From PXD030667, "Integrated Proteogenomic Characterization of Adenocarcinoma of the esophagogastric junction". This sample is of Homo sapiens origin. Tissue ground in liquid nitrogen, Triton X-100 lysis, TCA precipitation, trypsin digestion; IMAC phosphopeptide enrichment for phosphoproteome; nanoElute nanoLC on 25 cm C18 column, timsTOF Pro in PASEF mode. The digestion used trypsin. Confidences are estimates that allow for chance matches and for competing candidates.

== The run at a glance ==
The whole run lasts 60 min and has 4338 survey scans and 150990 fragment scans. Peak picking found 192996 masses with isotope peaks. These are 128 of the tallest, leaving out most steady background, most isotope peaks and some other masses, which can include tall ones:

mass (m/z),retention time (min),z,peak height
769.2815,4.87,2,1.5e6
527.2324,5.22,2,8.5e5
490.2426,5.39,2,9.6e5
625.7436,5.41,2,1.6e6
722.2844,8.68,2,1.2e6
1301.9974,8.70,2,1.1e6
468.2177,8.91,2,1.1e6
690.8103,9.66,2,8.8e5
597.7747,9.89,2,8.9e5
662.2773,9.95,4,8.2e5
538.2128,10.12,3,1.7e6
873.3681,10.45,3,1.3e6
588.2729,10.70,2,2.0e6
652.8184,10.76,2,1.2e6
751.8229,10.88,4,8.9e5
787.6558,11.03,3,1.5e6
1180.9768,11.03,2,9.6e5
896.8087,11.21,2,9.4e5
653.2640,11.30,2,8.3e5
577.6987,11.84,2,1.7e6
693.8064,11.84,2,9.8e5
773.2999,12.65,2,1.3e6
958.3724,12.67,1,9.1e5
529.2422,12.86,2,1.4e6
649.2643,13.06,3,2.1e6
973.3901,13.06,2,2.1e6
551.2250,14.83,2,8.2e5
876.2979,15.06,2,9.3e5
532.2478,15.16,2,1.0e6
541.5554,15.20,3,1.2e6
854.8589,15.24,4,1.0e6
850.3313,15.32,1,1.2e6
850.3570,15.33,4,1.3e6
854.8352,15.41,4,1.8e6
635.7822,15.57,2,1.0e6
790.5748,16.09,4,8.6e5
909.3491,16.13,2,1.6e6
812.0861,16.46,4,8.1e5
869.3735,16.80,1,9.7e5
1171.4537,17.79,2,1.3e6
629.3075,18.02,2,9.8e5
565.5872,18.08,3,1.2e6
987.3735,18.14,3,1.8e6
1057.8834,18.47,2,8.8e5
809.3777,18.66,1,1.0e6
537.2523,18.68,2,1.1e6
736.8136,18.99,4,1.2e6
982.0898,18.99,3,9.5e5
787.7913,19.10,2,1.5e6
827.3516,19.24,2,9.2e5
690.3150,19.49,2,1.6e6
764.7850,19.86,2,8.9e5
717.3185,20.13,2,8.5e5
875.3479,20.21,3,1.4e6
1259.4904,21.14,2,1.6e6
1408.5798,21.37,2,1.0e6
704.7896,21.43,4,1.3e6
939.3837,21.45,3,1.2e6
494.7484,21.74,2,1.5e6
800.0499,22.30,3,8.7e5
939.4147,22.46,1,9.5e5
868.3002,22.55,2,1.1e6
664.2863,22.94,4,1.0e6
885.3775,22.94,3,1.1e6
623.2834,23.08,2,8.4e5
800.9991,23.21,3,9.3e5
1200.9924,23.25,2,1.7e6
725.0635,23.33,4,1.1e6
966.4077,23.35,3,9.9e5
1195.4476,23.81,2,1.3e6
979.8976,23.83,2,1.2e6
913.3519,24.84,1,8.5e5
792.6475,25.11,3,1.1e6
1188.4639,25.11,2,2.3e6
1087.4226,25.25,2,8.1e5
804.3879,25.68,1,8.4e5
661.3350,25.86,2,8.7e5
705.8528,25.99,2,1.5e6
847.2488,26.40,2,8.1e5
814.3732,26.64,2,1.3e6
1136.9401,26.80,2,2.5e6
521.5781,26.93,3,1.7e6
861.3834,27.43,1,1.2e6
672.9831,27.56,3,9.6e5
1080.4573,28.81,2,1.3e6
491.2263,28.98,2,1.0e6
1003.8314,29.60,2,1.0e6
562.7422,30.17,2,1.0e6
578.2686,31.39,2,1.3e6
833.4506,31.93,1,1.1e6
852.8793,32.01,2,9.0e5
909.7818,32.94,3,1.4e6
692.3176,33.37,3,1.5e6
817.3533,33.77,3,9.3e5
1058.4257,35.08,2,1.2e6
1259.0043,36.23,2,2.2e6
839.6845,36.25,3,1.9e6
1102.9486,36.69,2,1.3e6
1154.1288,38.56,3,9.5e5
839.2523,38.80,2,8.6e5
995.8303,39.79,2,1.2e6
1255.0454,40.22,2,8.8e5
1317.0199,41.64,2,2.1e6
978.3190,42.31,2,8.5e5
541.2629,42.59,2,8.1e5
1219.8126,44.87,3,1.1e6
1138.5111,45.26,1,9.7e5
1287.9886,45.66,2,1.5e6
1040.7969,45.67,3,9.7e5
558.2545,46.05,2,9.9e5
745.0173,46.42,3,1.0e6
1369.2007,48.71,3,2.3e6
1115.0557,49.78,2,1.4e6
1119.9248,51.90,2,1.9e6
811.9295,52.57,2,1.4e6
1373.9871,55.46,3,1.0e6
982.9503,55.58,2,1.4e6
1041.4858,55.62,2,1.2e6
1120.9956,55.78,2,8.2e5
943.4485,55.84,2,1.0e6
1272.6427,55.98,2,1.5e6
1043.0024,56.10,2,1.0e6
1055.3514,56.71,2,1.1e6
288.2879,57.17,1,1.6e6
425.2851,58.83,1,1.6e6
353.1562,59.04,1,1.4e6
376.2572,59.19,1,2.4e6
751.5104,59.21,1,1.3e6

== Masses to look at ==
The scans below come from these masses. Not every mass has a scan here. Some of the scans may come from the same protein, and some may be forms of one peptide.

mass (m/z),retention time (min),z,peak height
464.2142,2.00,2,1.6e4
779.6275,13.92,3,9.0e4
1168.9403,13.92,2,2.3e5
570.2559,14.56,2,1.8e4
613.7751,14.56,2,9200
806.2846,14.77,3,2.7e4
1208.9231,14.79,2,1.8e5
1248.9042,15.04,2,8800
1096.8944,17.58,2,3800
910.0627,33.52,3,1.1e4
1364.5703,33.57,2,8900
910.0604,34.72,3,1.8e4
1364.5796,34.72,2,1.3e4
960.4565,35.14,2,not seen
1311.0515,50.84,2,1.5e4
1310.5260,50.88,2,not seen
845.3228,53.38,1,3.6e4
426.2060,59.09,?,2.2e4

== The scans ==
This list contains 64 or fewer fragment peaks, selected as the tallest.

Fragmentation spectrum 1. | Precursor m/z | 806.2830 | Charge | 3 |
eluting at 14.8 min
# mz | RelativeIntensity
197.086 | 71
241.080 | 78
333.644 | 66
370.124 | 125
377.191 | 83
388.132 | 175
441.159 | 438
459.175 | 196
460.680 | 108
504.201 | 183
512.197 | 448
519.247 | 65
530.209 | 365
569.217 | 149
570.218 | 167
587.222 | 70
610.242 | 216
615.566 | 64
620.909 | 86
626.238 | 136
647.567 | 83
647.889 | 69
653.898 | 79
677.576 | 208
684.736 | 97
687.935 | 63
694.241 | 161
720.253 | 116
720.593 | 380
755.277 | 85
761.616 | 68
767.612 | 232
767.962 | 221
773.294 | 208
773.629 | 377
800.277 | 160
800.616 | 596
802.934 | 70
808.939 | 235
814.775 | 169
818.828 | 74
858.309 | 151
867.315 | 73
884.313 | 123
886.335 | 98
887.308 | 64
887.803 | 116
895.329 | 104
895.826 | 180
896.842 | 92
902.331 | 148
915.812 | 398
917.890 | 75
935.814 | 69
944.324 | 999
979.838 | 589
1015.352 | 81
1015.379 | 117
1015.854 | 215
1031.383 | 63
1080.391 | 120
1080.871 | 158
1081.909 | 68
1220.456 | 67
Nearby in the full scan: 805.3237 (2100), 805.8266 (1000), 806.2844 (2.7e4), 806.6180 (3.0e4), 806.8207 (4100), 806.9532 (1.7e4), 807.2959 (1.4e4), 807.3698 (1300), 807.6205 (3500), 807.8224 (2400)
Peaks accounted for:
519.247  y5+
377.191  y7++ +PH
460.680  y8++ +S[Phospho]
504.201  y9++ +S
610.242  y11++ +PD
887.308  y15++
915.812  y16++ +G
944.324  y17++ +G
979.838  y18++ +A
1015.352  y19++ +A
720.253  y20+++ +E
388.132  b3+ +EEE
459.175  b4+ +A
530.209  b5+ +A
587.222  b6+ +G
773.294  b8+ +GE
902.331  b9+ +E
1031.383  b10+ +E
684.736  y12-H2O++
895.329  y17-H3PO4++
935.814  y17-NH3++
241.080  b2-H2O+
370.124  b3-H2O+
441.159  b4-H2O+
512.197  b5-H2O+
569.217  b6-H2O+
626.238  b7-H2O+
755.277  b8-H2O+
884.313  b9-H2O+
773.629  precursor-H3PO4+++
800.277  precursor-H2O+++
800.616  precursor-NH3+++
887.803  y15++ 13C
895.826  y17-H3PO4++ 13C
Proposed peptide: EEEAAGGEEES[Phospho]PDSS[Phospho]PHGEASR
Reliability: fairly high, 85%
Alternatives: EEEAAGGEEES[Phospho]PDS[Phospho]SPHGEASR [very low, 15%]
Source protein: Chloride intracellular channel protein 6 (CLIC6, Q96NY7)

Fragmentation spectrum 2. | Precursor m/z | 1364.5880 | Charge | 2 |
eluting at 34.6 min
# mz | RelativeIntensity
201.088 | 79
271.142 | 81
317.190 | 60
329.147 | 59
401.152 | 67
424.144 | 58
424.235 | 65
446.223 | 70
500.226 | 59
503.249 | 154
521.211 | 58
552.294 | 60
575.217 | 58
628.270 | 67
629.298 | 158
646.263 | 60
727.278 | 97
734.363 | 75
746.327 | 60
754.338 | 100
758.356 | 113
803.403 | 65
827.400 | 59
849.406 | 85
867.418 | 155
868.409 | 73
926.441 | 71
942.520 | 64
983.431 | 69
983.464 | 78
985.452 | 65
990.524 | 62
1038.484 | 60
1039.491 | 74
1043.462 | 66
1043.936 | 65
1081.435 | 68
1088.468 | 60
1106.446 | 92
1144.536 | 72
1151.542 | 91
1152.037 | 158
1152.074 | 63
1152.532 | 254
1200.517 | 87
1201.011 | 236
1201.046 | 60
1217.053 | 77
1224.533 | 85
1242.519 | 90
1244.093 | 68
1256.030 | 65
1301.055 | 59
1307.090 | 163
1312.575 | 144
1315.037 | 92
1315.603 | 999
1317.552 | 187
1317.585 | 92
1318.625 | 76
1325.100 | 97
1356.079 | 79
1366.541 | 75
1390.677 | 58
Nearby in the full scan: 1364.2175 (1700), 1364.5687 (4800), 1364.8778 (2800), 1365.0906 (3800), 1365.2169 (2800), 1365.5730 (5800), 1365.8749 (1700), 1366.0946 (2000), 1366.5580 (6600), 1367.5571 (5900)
Peaks accounted for:
317.190  y3+ +AAR
503.249  y5+ +GE
727.278  y7+ +GS[Phospho]
1081.435  y11+
1200.517  y23++
329.147  b4+
754.338  b8+
867.418  b9+ +L
1318.625  b13+
629.298  y7-H3PO4+
758.356  y8-H3PO4+
926.441  y10-H3PO4+
983.464  y11-H3PO4+
1312.575  y14-H3PO4+
1043.462  y20-NH3++
1038.484  y21-H3PO4++
1151.542  y23-H3PO4++
1256.030  y24-H2O++
849.406  b9-H2O+
1315.603  precursor-H3PO4++
1356.079  precursor-NH3++
201.088  int AE
1152.037  y23-H3PO4++ 13C
1152.532  y23-H3PO4++ 13C2
1201.011  y23++ 13C
Proposed peptide: GAAEPEAQLSNHLAEEGPAEGS[Phospho]GEAAR
Reliability: fairly high, 90%
Source protein: Chloride intracellular channel protein 6 (CLIC6, Q96NY7)

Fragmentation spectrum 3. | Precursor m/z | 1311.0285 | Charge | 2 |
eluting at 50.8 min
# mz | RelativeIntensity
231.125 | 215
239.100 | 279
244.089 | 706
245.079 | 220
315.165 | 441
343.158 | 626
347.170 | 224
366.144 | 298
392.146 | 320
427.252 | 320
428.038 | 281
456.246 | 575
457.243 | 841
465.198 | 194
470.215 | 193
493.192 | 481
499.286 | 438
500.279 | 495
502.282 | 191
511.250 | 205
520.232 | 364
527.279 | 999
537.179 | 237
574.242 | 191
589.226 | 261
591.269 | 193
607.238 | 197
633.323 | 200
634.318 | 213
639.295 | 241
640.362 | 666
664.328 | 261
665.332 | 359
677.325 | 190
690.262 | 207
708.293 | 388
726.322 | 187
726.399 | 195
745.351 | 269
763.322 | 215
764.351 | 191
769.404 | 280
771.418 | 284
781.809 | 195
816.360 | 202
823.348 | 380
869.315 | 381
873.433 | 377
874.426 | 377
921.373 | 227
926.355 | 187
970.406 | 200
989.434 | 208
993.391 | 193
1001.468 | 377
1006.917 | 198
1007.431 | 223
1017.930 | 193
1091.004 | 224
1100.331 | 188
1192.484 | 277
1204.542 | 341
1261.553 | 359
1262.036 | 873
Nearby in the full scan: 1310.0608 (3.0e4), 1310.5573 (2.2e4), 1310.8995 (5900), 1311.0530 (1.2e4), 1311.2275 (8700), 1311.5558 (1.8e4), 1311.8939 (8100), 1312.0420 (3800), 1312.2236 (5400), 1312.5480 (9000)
Peaks accounted for:
970.406  y8+
1007.431  y17++
245.079  b2+ +DE
392.146  b3+ +F
493.192  b4+ +T
607.238  b5+ +N
708.293  b6+ +T
664.328  y6-H3PO4+
1001.468  y9-H3PO4+
726.322  y12-H2O++
589.226  b5-H2O+
690.262  b6-H2O+
921.373  b16-NH3++
465.198  a4+
1261.553  precursor-H3PO4++
665.332  y6-H3PO4+ 13C
Proposed peptide: DEFTNTC[Carbamidomethyl]PADQEIEHAYS[Phospho]DVAK with an M+1 precursor
Reliability: fairly high, 85%
Source protein: Chloride intracellular channel protein 6 (CLIC6, Q96NY7)

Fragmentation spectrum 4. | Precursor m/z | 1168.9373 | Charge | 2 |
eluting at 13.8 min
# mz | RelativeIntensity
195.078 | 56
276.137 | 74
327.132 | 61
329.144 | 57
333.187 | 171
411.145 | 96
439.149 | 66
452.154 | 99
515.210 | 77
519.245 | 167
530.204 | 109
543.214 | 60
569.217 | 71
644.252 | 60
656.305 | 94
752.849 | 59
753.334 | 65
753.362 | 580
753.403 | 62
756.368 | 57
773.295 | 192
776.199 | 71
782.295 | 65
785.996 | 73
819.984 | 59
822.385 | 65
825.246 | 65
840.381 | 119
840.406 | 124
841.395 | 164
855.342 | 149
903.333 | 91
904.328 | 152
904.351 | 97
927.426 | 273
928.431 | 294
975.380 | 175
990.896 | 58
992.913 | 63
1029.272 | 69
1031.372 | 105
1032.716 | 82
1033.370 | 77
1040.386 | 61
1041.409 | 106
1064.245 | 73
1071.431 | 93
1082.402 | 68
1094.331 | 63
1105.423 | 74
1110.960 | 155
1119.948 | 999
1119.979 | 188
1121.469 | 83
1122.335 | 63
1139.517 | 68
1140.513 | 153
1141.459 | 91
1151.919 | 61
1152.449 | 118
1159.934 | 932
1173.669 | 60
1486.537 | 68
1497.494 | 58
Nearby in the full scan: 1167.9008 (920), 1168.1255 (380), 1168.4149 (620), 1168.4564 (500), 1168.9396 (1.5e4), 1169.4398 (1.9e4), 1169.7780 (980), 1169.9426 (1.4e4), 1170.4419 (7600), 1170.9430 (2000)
Relative to scan 1, this peptide measures about 79.97 Da lighter. Recurring here: that scan's b5+, b8+, b10+ and y5+. Shifted by that mass, divided by the ion's charge: that scan's y17++ to 904.351, y19++ to 975.380.
Peaks accounted for:
333.187  y3+ +ASR
519.245  y5+ +GE
656.305  y6+ +H
753.362  y7+ +P
840.406  y8+ +S
927.426  y9+ +S
1139.517  y11+ +PD
904.351  y17++
975.380  y19++ +AA
530.204  b5+
644.252  b7+ +GG
773.295  b8+ +E
1031.372  b10+ +EE
1497.494  b14+
822.385  y8-H2O+
855.342  y17-H3PO4++
990.896  y20-H3PO4++
569.217  b6-H2O+
1486.537  b15-H3PO4+
1119.948  precursor-H3PO4++
1159.934  precursor-H2O++
329.144  int EAAG
928.431  y9+ 13C
Proposed peptide: EEEAAGGEEES[Phospho]PDSSPHGEASR
Reliability: high, 99%
Source protein: Chloride intracellular channel protein 6 (CLIC6, Q96NY7)

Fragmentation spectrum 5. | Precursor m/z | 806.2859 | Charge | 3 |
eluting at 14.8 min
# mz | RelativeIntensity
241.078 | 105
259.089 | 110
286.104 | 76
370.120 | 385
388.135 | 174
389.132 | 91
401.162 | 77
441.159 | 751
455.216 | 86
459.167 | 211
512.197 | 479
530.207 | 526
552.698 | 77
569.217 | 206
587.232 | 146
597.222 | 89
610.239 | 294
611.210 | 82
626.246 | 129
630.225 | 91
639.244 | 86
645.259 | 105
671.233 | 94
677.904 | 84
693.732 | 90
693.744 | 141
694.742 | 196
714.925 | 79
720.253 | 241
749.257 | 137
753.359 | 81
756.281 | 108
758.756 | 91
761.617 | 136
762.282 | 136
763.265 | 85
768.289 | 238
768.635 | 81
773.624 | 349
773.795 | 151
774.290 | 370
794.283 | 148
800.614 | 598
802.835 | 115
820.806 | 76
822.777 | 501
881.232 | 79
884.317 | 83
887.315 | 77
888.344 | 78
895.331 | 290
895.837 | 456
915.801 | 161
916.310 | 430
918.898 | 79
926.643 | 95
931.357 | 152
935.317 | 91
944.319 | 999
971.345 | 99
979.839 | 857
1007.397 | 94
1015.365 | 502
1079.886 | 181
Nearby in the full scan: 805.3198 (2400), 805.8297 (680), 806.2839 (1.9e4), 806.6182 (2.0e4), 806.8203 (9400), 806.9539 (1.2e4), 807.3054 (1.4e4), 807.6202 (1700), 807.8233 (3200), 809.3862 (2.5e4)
Same precursor as scan 1 and at about the same time. Recurring here: that scan's b6+, y11++, y15++, y16++, y17++, y18++, y19++ and y20+++.
Peaks accounted for:
753.359  y7+
1007.397  y9+ +SS[Phospho]
610.239  y11++ +PD
693.744  y12++ +S[Phospho]
822.777  y14++ +EE
887.315  y15++ +E
915.801  y16++ +G
944.319  y17++ +G
979.839  y18++ +A
1015.365  y19++ +A
1079.886  y20++ +E
720.253  y20+++
763.265  y21+++ +E
259.089  b2+ +EE
388.135  b3+ +E
459.167  b4+ +A
530.207  b5+ +A
587.232  b6+ +G
455.216  y9-H3PO4++
552.698  y10-H2O++
749.257  y13-H2O++
773.795  y14-H3PO4++
895.331  y17-H3PO4++
935.317  y17-H2O++
971.345  y18-NH3++
241.078  b2-H2O+
370.120  b3-H2O+
441.159  b4-H2O+
512.197  b5-H2O+
569.217  b6-H2O+
626.246  b7-H2O+
884.317  b9-H2O+
773.624  precursor-H3PO4+++
800.614  precursor-NH3+++
895.837  y17-H3PO4++ 13C
Proposed peptide: EEEAAGGEEES[Phospho]PDSS[Phospho]PHGEASR
Reliability: medium, 75%
Alternatives: EEEAAGGEEES[Phospho]PDS[Phospho]SPHGEASR [very low, 20%]
Source protein: Chloride intracellular channel protein 6 (CLIC6, Q96NY7)

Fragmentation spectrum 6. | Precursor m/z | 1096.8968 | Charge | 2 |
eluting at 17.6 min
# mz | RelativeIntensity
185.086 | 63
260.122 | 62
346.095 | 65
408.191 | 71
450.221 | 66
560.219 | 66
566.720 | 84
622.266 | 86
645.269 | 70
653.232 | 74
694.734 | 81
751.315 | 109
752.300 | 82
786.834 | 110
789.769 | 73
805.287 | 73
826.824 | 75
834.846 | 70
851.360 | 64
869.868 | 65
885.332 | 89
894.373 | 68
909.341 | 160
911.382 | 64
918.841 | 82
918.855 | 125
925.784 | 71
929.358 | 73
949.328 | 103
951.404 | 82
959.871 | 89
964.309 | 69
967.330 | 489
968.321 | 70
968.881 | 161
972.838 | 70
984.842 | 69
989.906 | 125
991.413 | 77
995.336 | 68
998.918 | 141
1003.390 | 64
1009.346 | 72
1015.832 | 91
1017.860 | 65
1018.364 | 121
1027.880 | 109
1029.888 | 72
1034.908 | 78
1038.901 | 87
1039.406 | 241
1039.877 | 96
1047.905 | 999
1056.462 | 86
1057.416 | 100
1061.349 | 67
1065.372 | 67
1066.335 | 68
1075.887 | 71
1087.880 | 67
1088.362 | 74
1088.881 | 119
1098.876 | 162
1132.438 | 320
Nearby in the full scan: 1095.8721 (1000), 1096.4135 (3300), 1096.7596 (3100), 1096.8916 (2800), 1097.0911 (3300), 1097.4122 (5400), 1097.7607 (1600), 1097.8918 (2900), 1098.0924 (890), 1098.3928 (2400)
Peaks accounted for:
450.221  y4+
622.266  y6+ +GD
751.315  y7+ +E
1132.438  y10+ +HED
566.720  y10++
967.330  y17++
1017.860  y18++ +T
260.122  b3+ +SAT
1061.349  b10+
968.881  y18-H3PO4++
1009.346  y18-NH3++
1047.905  precursor-H3PO4++
1087.880  precursor-H2O++
1018.364  y18++ 13C
Proposed peptide: SATPS[Phospho]PSS[Phospho]SVHEDEGDDTSK
Reliability: very low, 20%
Alternatives: SATPS[Phospho]PSSS[Phospho]VHEDEGDDTSK [very low, 20%]; SATPS[Phospho]PS[Phospho]SSVHEDEGDDTSK [very low, 15%]; SATPSPSS[Phospho]S[Phospho]VHEDEGDDTSK [very low, 10%]
Source protein: Thymocyte selection-associated high mobility group box protein TOX (TOX, O94900), if the peptide is right

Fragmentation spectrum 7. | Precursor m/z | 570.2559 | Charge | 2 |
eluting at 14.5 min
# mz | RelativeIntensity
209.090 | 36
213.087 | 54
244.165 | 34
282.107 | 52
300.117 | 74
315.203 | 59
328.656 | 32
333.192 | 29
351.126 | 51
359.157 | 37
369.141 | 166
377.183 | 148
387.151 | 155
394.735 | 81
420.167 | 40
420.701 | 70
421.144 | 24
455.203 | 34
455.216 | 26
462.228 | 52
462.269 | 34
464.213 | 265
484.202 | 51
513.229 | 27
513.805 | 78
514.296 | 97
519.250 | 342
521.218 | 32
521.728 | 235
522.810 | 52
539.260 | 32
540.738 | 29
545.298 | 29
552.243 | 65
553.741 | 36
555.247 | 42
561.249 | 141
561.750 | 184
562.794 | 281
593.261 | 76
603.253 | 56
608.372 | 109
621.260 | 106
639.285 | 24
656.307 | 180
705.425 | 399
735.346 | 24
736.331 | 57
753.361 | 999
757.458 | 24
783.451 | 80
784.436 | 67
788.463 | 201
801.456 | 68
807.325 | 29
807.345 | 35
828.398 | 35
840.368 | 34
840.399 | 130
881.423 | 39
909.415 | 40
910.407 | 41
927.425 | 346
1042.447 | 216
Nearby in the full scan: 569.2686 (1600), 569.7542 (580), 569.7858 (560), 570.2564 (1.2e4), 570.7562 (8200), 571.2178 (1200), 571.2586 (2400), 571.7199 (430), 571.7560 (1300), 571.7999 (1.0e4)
Against scan 4, the neutral mass is about 1197.36 Da lighter. Recurring here: scan 4's y3+, y5+, y6+, y7+, y8+ and y9+.
Peaks accounted for:
333.192  y3+ +ASR
462.228  y4+ +E
519.250  y5+ +G
656.307  y6+ +H
328.656  y6++
753.361  y7+ +P
377.183  y7++
840.399  y8+ +S
420.701  y8++
927.425  y9+ +S
464.213  y9++
1042.447  y10+ +D
521.728  y10++
213.087  b2+ +PD
300.117  b3+ +S
387.151  b4+ +S
484.202  b5+ +P
621.260  b6+ +H
807.325  b8+ +GE
639.285  y6-NH3+
735.346  y7-H2O+
736.331  y7-NH3+
909.415  y9-H2O+
910.407  y9-NH3+
455.216  y9-H2O++
282.107  b3-H2O+
369.141  b4-H2O+
603.253  b6-H2O+
359.157  a4+
593.261  a6+
561.249  precursor-H2O++
561.750  precursor-NH3++
Proposed peptide: PDSSPHGEASR
Reliability: high, 99%
Source protein: Chloride intracellular channel protein 6 (CLIC6, Q96NY7)

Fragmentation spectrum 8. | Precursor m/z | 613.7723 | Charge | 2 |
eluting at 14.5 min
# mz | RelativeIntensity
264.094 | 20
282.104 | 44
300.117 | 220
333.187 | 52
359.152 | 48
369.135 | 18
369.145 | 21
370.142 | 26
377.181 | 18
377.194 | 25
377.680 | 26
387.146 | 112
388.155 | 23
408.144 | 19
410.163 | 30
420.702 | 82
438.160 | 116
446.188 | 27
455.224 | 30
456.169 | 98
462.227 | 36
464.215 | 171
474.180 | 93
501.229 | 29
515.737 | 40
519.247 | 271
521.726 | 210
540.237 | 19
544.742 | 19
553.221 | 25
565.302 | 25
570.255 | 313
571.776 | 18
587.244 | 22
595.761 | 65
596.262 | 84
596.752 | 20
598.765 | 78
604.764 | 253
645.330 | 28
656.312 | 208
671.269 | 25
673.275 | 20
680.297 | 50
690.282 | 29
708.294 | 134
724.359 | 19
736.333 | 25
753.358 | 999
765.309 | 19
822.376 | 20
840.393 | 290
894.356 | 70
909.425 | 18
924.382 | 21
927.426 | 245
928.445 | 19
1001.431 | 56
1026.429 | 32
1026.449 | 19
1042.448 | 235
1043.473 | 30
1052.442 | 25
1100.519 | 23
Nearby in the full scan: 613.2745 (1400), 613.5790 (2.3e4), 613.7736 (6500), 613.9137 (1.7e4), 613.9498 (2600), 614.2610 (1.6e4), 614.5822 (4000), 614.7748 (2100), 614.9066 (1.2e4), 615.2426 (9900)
Against scan 7, the neutral mass is about 87.03 Da heavier. The two peak together, so the shorter may have broken off the longer in the ion source. Shared peaks include that scan's y7+, y7++, y8+, y8++, y9+, y9++, y10+ and y10++. Shifted by that mass: that scan's b2+ to 300.117 (b3+ here), b3+ to 387.146 (b4+ here), b4+ to 474.180 (b5+ here), b6+ to 708.294 (b7+ here), b8+ to 894.356 (b9+ here).
Peaks accounted for:
333.187  y3+ +ASR
462.227  y4+ +E
519.247  y5+ +G
656.312  y6+ +H
753.358  y7+ +P
377.181  y7++
840.393  y8+ +S
420.702  y8++
927.426  y9+ +S
464.215  y9++
1042.448  y10+ +D
521.726  y10++
570.255  y11++ +P
300.117  b3+ +SPD
387.146  b4+ +S
474.180  b5+ +S
708.294  b7+ +PH
765.309  b8+ +G
894.356  b9+ +E
1052.442  b11+ +AS
736.333  y7-NH3+
822.376  y8-H2O+
909.425  y9-H2O+
282.104  b3-H2O+
369.145  b4-H2O+
456.169  b5-H2O+
553.221  b6-H2O+
690.282  b7-H2O+
359.152  a4+
446.188  a5+
680.297  a7+
604.764  precursor-H2O++
Proposed peptide: SPDSSPHGEASR
Reliability: high, 99%
Source protein: Chloride intracellular channel protein 6 (CLIC6, Q96NY7)

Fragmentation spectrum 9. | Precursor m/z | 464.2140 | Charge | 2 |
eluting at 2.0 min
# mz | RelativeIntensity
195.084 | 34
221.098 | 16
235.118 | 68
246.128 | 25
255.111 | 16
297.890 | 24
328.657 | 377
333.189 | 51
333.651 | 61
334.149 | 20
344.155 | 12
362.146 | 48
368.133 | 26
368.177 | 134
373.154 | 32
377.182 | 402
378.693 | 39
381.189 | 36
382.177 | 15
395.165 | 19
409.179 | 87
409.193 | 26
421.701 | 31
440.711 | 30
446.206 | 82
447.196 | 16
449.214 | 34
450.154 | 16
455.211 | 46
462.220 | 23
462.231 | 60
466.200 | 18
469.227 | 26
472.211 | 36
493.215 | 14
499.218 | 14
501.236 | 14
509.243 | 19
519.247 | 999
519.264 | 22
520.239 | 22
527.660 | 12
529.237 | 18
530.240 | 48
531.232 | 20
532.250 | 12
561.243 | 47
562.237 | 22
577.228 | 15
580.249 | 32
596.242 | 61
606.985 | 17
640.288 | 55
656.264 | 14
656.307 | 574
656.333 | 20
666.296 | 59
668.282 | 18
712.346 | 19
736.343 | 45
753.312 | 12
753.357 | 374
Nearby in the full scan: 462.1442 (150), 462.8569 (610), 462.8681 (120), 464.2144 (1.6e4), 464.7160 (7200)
Against scan 7, this peptide measures about 212.08 Da lighter. Recurring here: that scan's y3+, y4+, y5+, y6+, y6++, y7+ and y7++. Moved by the same mass: scan 7's b6+ to 409.179 (b4+ here).
Peaks accounted for:
333.189  y3+ +ASR
462.231  y4+ +E
519.247  y5+ +G
656.307  y6+ +H
328.657  y6++
753.357  y7+ +P
377.182  y7++
409.179  b4+
466.200  b5+ +G
666.296  b7+ +EA
333.651  b7++
753.312  b8+ +S
501.236  y5-H2O+
736.343  y7-NH3+
368.177  y7-H2O++
577.228  b6-H2O+
381.189  a4+
455.211  precursor-H2O++
235.118  int PH
395.165  int HGEA
Proposed peptide: SSPHGEASR
Reliability: high, 99%
Source protein: Chloride intracellular channel protein 6 (CLIC6, Q96NY7)

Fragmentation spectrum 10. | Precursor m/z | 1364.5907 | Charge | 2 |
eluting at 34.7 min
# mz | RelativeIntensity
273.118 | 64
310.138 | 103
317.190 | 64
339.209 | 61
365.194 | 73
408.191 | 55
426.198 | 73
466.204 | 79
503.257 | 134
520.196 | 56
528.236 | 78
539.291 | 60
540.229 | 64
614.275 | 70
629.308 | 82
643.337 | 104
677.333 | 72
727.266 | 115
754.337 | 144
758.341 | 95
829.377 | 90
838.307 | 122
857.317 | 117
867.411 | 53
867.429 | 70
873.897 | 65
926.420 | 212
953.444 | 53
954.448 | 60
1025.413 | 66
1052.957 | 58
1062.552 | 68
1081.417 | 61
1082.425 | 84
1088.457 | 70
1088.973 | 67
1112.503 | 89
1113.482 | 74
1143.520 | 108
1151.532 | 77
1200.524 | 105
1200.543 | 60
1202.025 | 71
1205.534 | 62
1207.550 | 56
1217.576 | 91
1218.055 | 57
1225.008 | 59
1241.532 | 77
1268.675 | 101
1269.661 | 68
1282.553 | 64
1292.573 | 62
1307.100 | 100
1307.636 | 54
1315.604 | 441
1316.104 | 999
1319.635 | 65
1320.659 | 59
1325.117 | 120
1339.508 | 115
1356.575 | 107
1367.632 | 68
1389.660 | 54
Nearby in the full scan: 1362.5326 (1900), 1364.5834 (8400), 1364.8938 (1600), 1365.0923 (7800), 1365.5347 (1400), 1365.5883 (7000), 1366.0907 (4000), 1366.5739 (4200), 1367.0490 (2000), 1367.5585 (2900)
Same precursor as scan 2 and at about the same time. Shared peaks include that scan's b8+, b9+, y3+, y5+, y7+, y11+ and y23++.
Peaks accounted for:
317.190  y3+ +AAR
503.257  y5+ +GE
727.266  y7+ +GS[Phospho]
1081.417  y11+
1339.508  y13+ +EE
1200.524  y23++
426.198  b5+
754.337  b8+ +EAQ
867.429  b9+ +L
954.448  b10+ +S
1205.534  b12+ +NH
1389.660  b14+ +LA
1113.482  b22++
629.308  y7-H3PO4+
758.341  y8-H3PO4+
838.307  y8-H2O+
829.377  y9-H3PO4+
926.420  y10-H3PO4+
1112.503  y12-H3PO4+
1241.532  y13-H3PO4+
1151.532  y23-H3PO4++
408.191  b5-H2O+
1315.604  precursor-H3PO4++
365.194  int NHL
1316.104  precursor-H3PO4++ 13C
Proposed peptide: GAAEPEAQLSNHLAEEGPAEGS[Phospho]GEAAR
Reliability: high, 99%
Source protein: Chloride intracellular channel protein 6 (CLIC6, Q96NY7)

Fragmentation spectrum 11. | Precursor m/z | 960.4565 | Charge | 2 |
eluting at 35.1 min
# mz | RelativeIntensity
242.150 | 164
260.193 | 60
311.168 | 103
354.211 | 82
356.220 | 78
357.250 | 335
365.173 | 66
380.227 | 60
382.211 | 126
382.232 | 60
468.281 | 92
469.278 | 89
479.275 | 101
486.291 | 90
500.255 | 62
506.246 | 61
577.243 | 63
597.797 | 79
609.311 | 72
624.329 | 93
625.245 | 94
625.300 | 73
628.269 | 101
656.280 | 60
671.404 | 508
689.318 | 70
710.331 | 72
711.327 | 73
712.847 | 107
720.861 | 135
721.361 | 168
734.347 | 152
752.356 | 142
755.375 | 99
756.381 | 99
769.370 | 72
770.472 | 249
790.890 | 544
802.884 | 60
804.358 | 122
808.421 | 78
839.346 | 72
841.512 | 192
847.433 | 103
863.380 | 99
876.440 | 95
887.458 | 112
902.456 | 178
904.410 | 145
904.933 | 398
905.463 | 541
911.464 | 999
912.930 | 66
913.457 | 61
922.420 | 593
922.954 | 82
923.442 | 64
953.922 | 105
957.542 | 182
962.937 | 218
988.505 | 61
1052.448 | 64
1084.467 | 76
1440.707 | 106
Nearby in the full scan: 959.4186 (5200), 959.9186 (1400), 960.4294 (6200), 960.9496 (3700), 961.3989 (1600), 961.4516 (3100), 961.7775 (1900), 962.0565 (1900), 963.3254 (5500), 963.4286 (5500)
Peaks accounted for:
260.193  y2+ +LK
357.250  y3+ +P
486.291  y4+ +E
671.404  y6+ +GK
770.472  y7+ +V
841.512  y8+ +A
1440.707  y13+
720.861  y13++
804.358  y14++ +S[Phospho]
242.150  b3+ +AGL
577.243  b6+ +AS[Phospho]P
468.281  y4-H2O+
755.375  y14-H3PO4++
790.890  y15-H3PO4++
847.433  y16-H3PO4++
382.211  b5-H3PO4+
1052.448  b11-H3PO4+
911.464  precursor-H3PO4++
721.361  y13++ 13C
Proposed peptide: AGLAS[Phospho]PEEEDAVGKEPLK
Reliability: high, 99%
Source protein: Protein timeless homolog (TIMELESS, Q9UNS1)

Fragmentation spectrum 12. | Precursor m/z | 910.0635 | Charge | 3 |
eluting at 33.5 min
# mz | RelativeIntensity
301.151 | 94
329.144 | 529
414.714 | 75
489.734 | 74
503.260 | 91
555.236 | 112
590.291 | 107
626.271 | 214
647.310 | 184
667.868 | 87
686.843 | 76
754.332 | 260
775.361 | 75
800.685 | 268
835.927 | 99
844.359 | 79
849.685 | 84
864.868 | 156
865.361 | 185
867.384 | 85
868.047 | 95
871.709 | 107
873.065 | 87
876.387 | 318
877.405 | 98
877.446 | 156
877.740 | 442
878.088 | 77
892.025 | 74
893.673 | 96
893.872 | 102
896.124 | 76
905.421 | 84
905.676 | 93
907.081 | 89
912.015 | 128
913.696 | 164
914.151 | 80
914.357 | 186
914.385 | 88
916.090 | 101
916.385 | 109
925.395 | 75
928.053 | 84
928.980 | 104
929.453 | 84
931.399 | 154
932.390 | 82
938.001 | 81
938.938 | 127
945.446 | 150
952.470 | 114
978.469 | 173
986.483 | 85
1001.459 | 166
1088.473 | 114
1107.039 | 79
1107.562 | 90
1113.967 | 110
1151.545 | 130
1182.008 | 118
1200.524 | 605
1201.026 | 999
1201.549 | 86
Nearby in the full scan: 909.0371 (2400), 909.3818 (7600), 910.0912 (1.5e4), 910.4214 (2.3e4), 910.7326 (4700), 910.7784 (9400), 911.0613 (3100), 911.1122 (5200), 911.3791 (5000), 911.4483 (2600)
Same neutral mass as scan 10, in a different charge state. A modification may sit on another residue here, which would move the fragments between the two sites. Recurring here: that scan's b8+, y5+ and y23++.
Peaks accounted for:
503.260  y5+
590.291  y6+ +S
647.310  y7+ +G
1001.459  y11+
931.399  y18++
1200.524  y23++
329.144  b4+
555.236  b6+ +PE
626.271  b7+ +A
754.332  b8+ +Q
938.938  y19-H3PO4++
1151.545  y23-H3PO4++
932.390  b18-H2O++
301.151  a4+
877.405  precursor-H3PO4+++
1201.026  y23++ 13C
Proposed peptide: GAAEPEAQLS[Phospho]NHLAEEGPAEGSGEAAR
Reliability: fairly high, 90%
Source protein: Chloride intracellular channel protein 6 (CLIC6, Q96NY7)

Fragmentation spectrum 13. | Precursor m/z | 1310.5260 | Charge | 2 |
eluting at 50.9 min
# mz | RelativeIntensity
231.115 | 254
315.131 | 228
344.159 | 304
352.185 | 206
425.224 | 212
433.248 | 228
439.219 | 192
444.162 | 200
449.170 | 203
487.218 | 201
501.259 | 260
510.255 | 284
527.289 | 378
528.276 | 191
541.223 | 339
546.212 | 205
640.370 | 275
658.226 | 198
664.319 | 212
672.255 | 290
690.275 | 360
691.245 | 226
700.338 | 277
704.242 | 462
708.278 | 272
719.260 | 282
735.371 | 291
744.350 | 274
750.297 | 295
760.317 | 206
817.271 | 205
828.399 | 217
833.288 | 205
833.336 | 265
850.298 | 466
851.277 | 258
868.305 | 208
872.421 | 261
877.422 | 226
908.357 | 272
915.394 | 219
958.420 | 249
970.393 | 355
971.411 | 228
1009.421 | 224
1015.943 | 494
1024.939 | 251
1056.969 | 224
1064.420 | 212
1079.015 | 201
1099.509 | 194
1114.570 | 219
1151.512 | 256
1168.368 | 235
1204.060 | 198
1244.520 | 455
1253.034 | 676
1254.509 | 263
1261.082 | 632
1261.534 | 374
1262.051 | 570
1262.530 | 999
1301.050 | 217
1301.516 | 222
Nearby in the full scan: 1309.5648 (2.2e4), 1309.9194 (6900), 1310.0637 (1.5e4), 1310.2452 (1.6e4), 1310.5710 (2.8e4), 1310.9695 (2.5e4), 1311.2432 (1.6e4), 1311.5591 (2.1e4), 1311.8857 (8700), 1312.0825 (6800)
Peaks accounted for:
833.336  y7+
970.393  y8+ +H
1064.420  y18++
708.278  b6+
868.305  b7+ +C[Carbamidomethyl]
501.259  y5-H3PO4+
664.319  y6-H3PO4+
872.421  y8-H3PO4+
958.420  y17-H3PO4++
691.245  b6-NH3+
850.298  b7-H2O+
851.277  b7-NH3+
1261.534  precursor-H3PO4++
1301.516  precursor-H2O++
541.223  int PADQE
Proposed peptide: DEFTNTC[Carbamidomethyl]PADQEIEHAYS[Phospho]DVAK
Reliability: fairly high, 90%
Source protein: Chloride intracellular channel protein 6 (CLIC6, Q96NY7)

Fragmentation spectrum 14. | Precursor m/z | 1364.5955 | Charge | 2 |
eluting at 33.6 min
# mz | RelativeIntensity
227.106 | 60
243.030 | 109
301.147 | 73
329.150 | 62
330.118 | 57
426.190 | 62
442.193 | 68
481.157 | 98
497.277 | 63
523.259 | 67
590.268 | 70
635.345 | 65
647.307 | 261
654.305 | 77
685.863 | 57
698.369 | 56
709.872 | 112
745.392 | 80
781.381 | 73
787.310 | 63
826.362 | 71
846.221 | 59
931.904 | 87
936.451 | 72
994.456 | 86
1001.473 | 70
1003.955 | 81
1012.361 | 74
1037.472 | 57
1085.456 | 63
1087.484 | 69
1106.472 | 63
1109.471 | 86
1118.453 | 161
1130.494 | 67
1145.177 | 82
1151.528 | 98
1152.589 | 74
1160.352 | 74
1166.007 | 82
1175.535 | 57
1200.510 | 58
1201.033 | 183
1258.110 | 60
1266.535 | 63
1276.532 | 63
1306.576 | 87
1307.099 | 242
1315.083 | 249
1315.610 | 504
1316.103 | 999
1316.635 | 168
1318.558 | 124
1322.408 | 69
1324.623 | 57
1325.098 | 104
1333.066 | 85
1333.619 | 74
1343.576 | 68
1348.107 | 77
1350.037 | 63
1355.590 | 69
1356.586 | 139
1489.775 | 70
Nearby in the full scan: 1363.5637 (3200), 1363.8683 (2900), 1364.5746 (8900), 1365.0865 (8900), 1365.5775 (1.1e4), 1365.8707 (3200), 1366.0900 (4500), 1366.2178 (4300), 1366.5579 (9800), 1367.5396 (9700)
The same neutral mass as scan 12, at another charge and at about the same time. Shared peaks include that scan's b4+, y7+, y11+ and y23++.
Peaks accounted for:
647.307  y7+
1001.473  y11+
1130.494  y12+ +E
1087.484  y21++
1200.510  y23++ +PE
329.150  b4+
426.190  b5+ +P
1151.528  y23-H3PO4++
936.451  b10-H3PO4+
301.147  a4+
1315.610  precursor-H3PO4++
1355.590  precursor-H2O++
442.193  int PAEGS
1316.103  precursor-H3PO4++ 13C
Proposed peptide: GAAEPEAQLS[Phospho]NHLAEEGPAEGSGEAAR
Reliability: fairly high, 90%
Source protein: Chloride intracellular channel protein 6 (CLIC6, Q96NY7)

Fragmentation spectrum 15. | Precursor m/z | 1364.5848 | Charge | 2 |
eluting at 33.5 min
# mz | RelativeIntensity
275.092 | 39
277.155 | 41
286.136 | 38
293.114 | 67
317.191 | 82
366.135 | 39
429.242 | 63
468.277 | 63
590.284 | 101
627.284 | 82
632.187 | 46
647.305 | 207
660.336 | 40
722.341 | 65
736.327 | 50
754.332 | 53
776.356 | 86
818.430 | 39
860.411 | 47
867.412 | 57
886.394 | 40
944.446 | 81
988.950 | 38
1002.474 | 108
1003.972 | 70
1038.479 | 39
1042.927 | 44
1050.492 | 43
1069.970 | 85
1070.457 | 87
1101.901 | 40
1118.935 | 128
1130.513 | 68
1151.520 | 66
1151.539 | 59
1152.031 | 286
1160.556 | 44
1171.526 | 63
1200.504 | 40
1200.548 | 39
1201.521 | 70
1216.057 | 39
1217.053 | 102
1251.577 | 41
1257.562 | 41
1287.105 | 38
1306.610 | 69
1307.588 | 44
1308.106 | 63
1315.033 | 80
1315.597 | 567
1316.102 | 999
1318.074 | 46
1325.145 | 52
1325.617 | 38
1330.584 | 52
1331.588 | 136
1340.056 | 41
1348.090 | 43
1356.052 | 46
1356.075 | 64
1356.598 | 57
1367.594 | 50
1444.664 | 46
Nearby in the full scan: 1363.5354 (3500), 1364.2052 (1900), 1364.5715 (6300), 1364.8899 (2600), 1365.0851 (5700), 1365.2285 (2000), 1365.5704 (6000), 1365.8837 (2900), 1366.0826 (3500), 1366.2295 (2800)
The same precursor as scan 2. A modification may sit on another residue here, which would move the fragments between the two sites. Shared peaks include that scan's b8+, b9+ and y3+.
Peaks accounted for:
317.191  y3+ +AAR
590.284  y6+ +SGE
647.305  y7+ +G
776.356  y8+ +E
944.446  y10+ +PA
1130.513  y12+ +EG
1330.584  y14+ +AE
722.341  y15++ +L
1200.548  y23++
754.332  b8+
867.412  b9+ +L
1069.970  b21++
1038.479  y21-H3PO4++
1151.539  y23-H3PO4++
1216.057  y24-H3PO4++
1251.577  y25-H3PO4++
1287.105  y26-H3PO4++
736.327  b8-H2O+
1050.492  b11-H3PO4+
1315.597  precursor-H3PO4++
1356.075  precursor-NH3++
1316.102  precursor-H3PO4++ 13C
Proposed peptide: GAAEPEAQLS[Phospho]NHLAEEGPAEGSGEAAR
Reliability: high, 99%
Source protein: Chloride intracellular channel protein 6 (CLIC6, Q96NY7)

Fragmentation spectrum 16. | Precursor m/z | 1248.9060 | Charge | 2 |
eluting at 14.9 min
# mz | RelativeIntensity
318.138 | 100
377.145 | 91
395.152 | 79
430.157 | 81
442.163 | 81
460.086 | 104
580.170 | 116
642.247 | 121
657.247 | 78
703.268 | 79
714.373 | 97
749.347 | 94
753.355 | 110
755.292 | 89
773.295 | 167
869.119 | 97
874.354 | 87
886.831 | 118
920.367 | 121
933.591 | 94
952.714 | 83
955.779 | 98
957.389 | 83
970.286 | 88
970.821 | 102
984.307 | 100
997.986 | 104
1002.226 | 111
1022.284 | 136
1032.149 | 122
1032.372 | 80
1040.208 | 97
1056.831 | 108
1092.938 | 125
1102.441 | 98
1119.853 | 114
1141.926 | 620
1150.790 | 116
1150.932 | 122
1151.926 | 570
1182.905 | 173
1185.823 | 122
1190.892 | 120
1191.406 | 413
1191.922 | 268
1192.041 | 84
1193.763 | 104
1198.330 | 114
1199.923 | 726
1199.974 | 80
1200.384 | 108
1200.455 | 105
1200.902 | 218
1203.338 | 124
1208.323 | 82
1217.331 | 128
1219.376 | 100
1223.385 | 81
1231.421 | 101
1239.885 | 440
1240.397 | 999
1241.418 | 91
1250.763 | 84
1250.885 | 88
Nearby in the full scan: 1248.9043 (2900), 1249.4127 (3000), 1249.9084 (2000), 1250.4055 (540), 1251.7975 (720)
Peaks accounted for:
753.355  y7+
920.367  y8+ +S[Phospho]
955.779  y16++
984.307  y17++ +G
1119.853  y20++ +EAA
773.295  b8+
970.821  y18-H3PO4++
755.292  b8-H2O+
1199.923  precursor-H3PO4++
1239.885  precursor-H2O++
1240.397  precursor-NH3++
Proposed peptide: EEEAAGGEEES[Phospho]PDS[Phospho]S[Phospho]PHGEASR
Reliability: very low, 30%
Source protein: Chloride intracellular channel protein 6 (CLIC6, Q96NY7), if the peptide is right

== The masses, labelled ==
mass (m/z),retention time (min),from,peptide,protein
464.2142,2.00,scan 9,SSPHGEASR,CLIC6
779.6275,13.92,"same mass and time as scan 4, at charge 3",EEEAAGGEEES[Phospho]PDSSPHGEASR,CLIC6
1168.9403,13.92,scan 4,EEEAAGGEEES[Phospho]PDSSPHGEASR,CLIC6
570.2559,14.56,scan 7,PDSSPHGEASR,CLIC6
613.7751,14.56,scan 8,SPDSSPHGEASR,CLIC6
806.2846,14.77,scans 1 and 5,EEEAAGGEEES[Phospho]PDSS[Phospho]PHGEASR (site uncertain),CLIC6
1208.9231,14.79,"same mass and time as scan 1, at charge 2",EEEAAGGEEES[Phospho]PDSS[Phospho]PHGEASR (site uncertain),CLIC6
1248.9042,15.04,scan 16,EEEAAGGEEES[Phospho]PDS[Phospho]S[Phospho]PHGEASR (only a guess),"CLIC6, if the peptide is right"
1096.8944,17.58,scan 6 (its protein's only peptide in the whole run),SATPS[Phospho]PSS[Phospho]SVHEDEGDDTSK (only a guess),"TOX, if the peptide is right (rests on one peptide)"
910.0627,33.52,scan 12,GAAEPEAQLS[Phospho]NHLAEEGPAEGSGEAAR,CLIC6
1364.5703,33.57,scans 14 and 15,GAAEPEAQLS[Phospho]NHLAEEGPAEGSGEAAR,CLIC6
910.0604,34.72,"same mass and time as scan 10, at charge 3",GAAEPEAQLSNHLAEEGPAEGS[Phospho]GEAAR,CLIC6
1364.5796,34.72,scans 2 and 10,GAAEPEAQLSNHLAEEGPAEGS[Phospho]GEAAR,CLIC6
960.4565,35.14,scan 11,AGLAS[Phospho]PEEEDAVGKEPLK,TIMELESS
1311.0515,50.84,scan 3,DEFTNTC[Carbamidomethyl]PADQEIEHAYS[Phospho]DVAK with an M+1 precursor,CLIC6
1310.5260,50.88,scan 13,DEFTNTC[Carbamidomethyl]PADQEIEHAYS[Phospho]DVAK,CLIC6
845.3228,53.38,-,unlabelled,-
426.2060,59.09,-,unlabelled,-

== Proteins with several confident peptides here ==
- Scans 1, 2, 3, 4, 5, 7, 8, 9, 10, 12, 13, 14 and 15: 6 peptides of Chloride intracellular channel protein 6 (CLIC6, Q96NY7). These scans cover residues 383-431 and 680-701 of its 704 residues. Scan 16 may belong here too.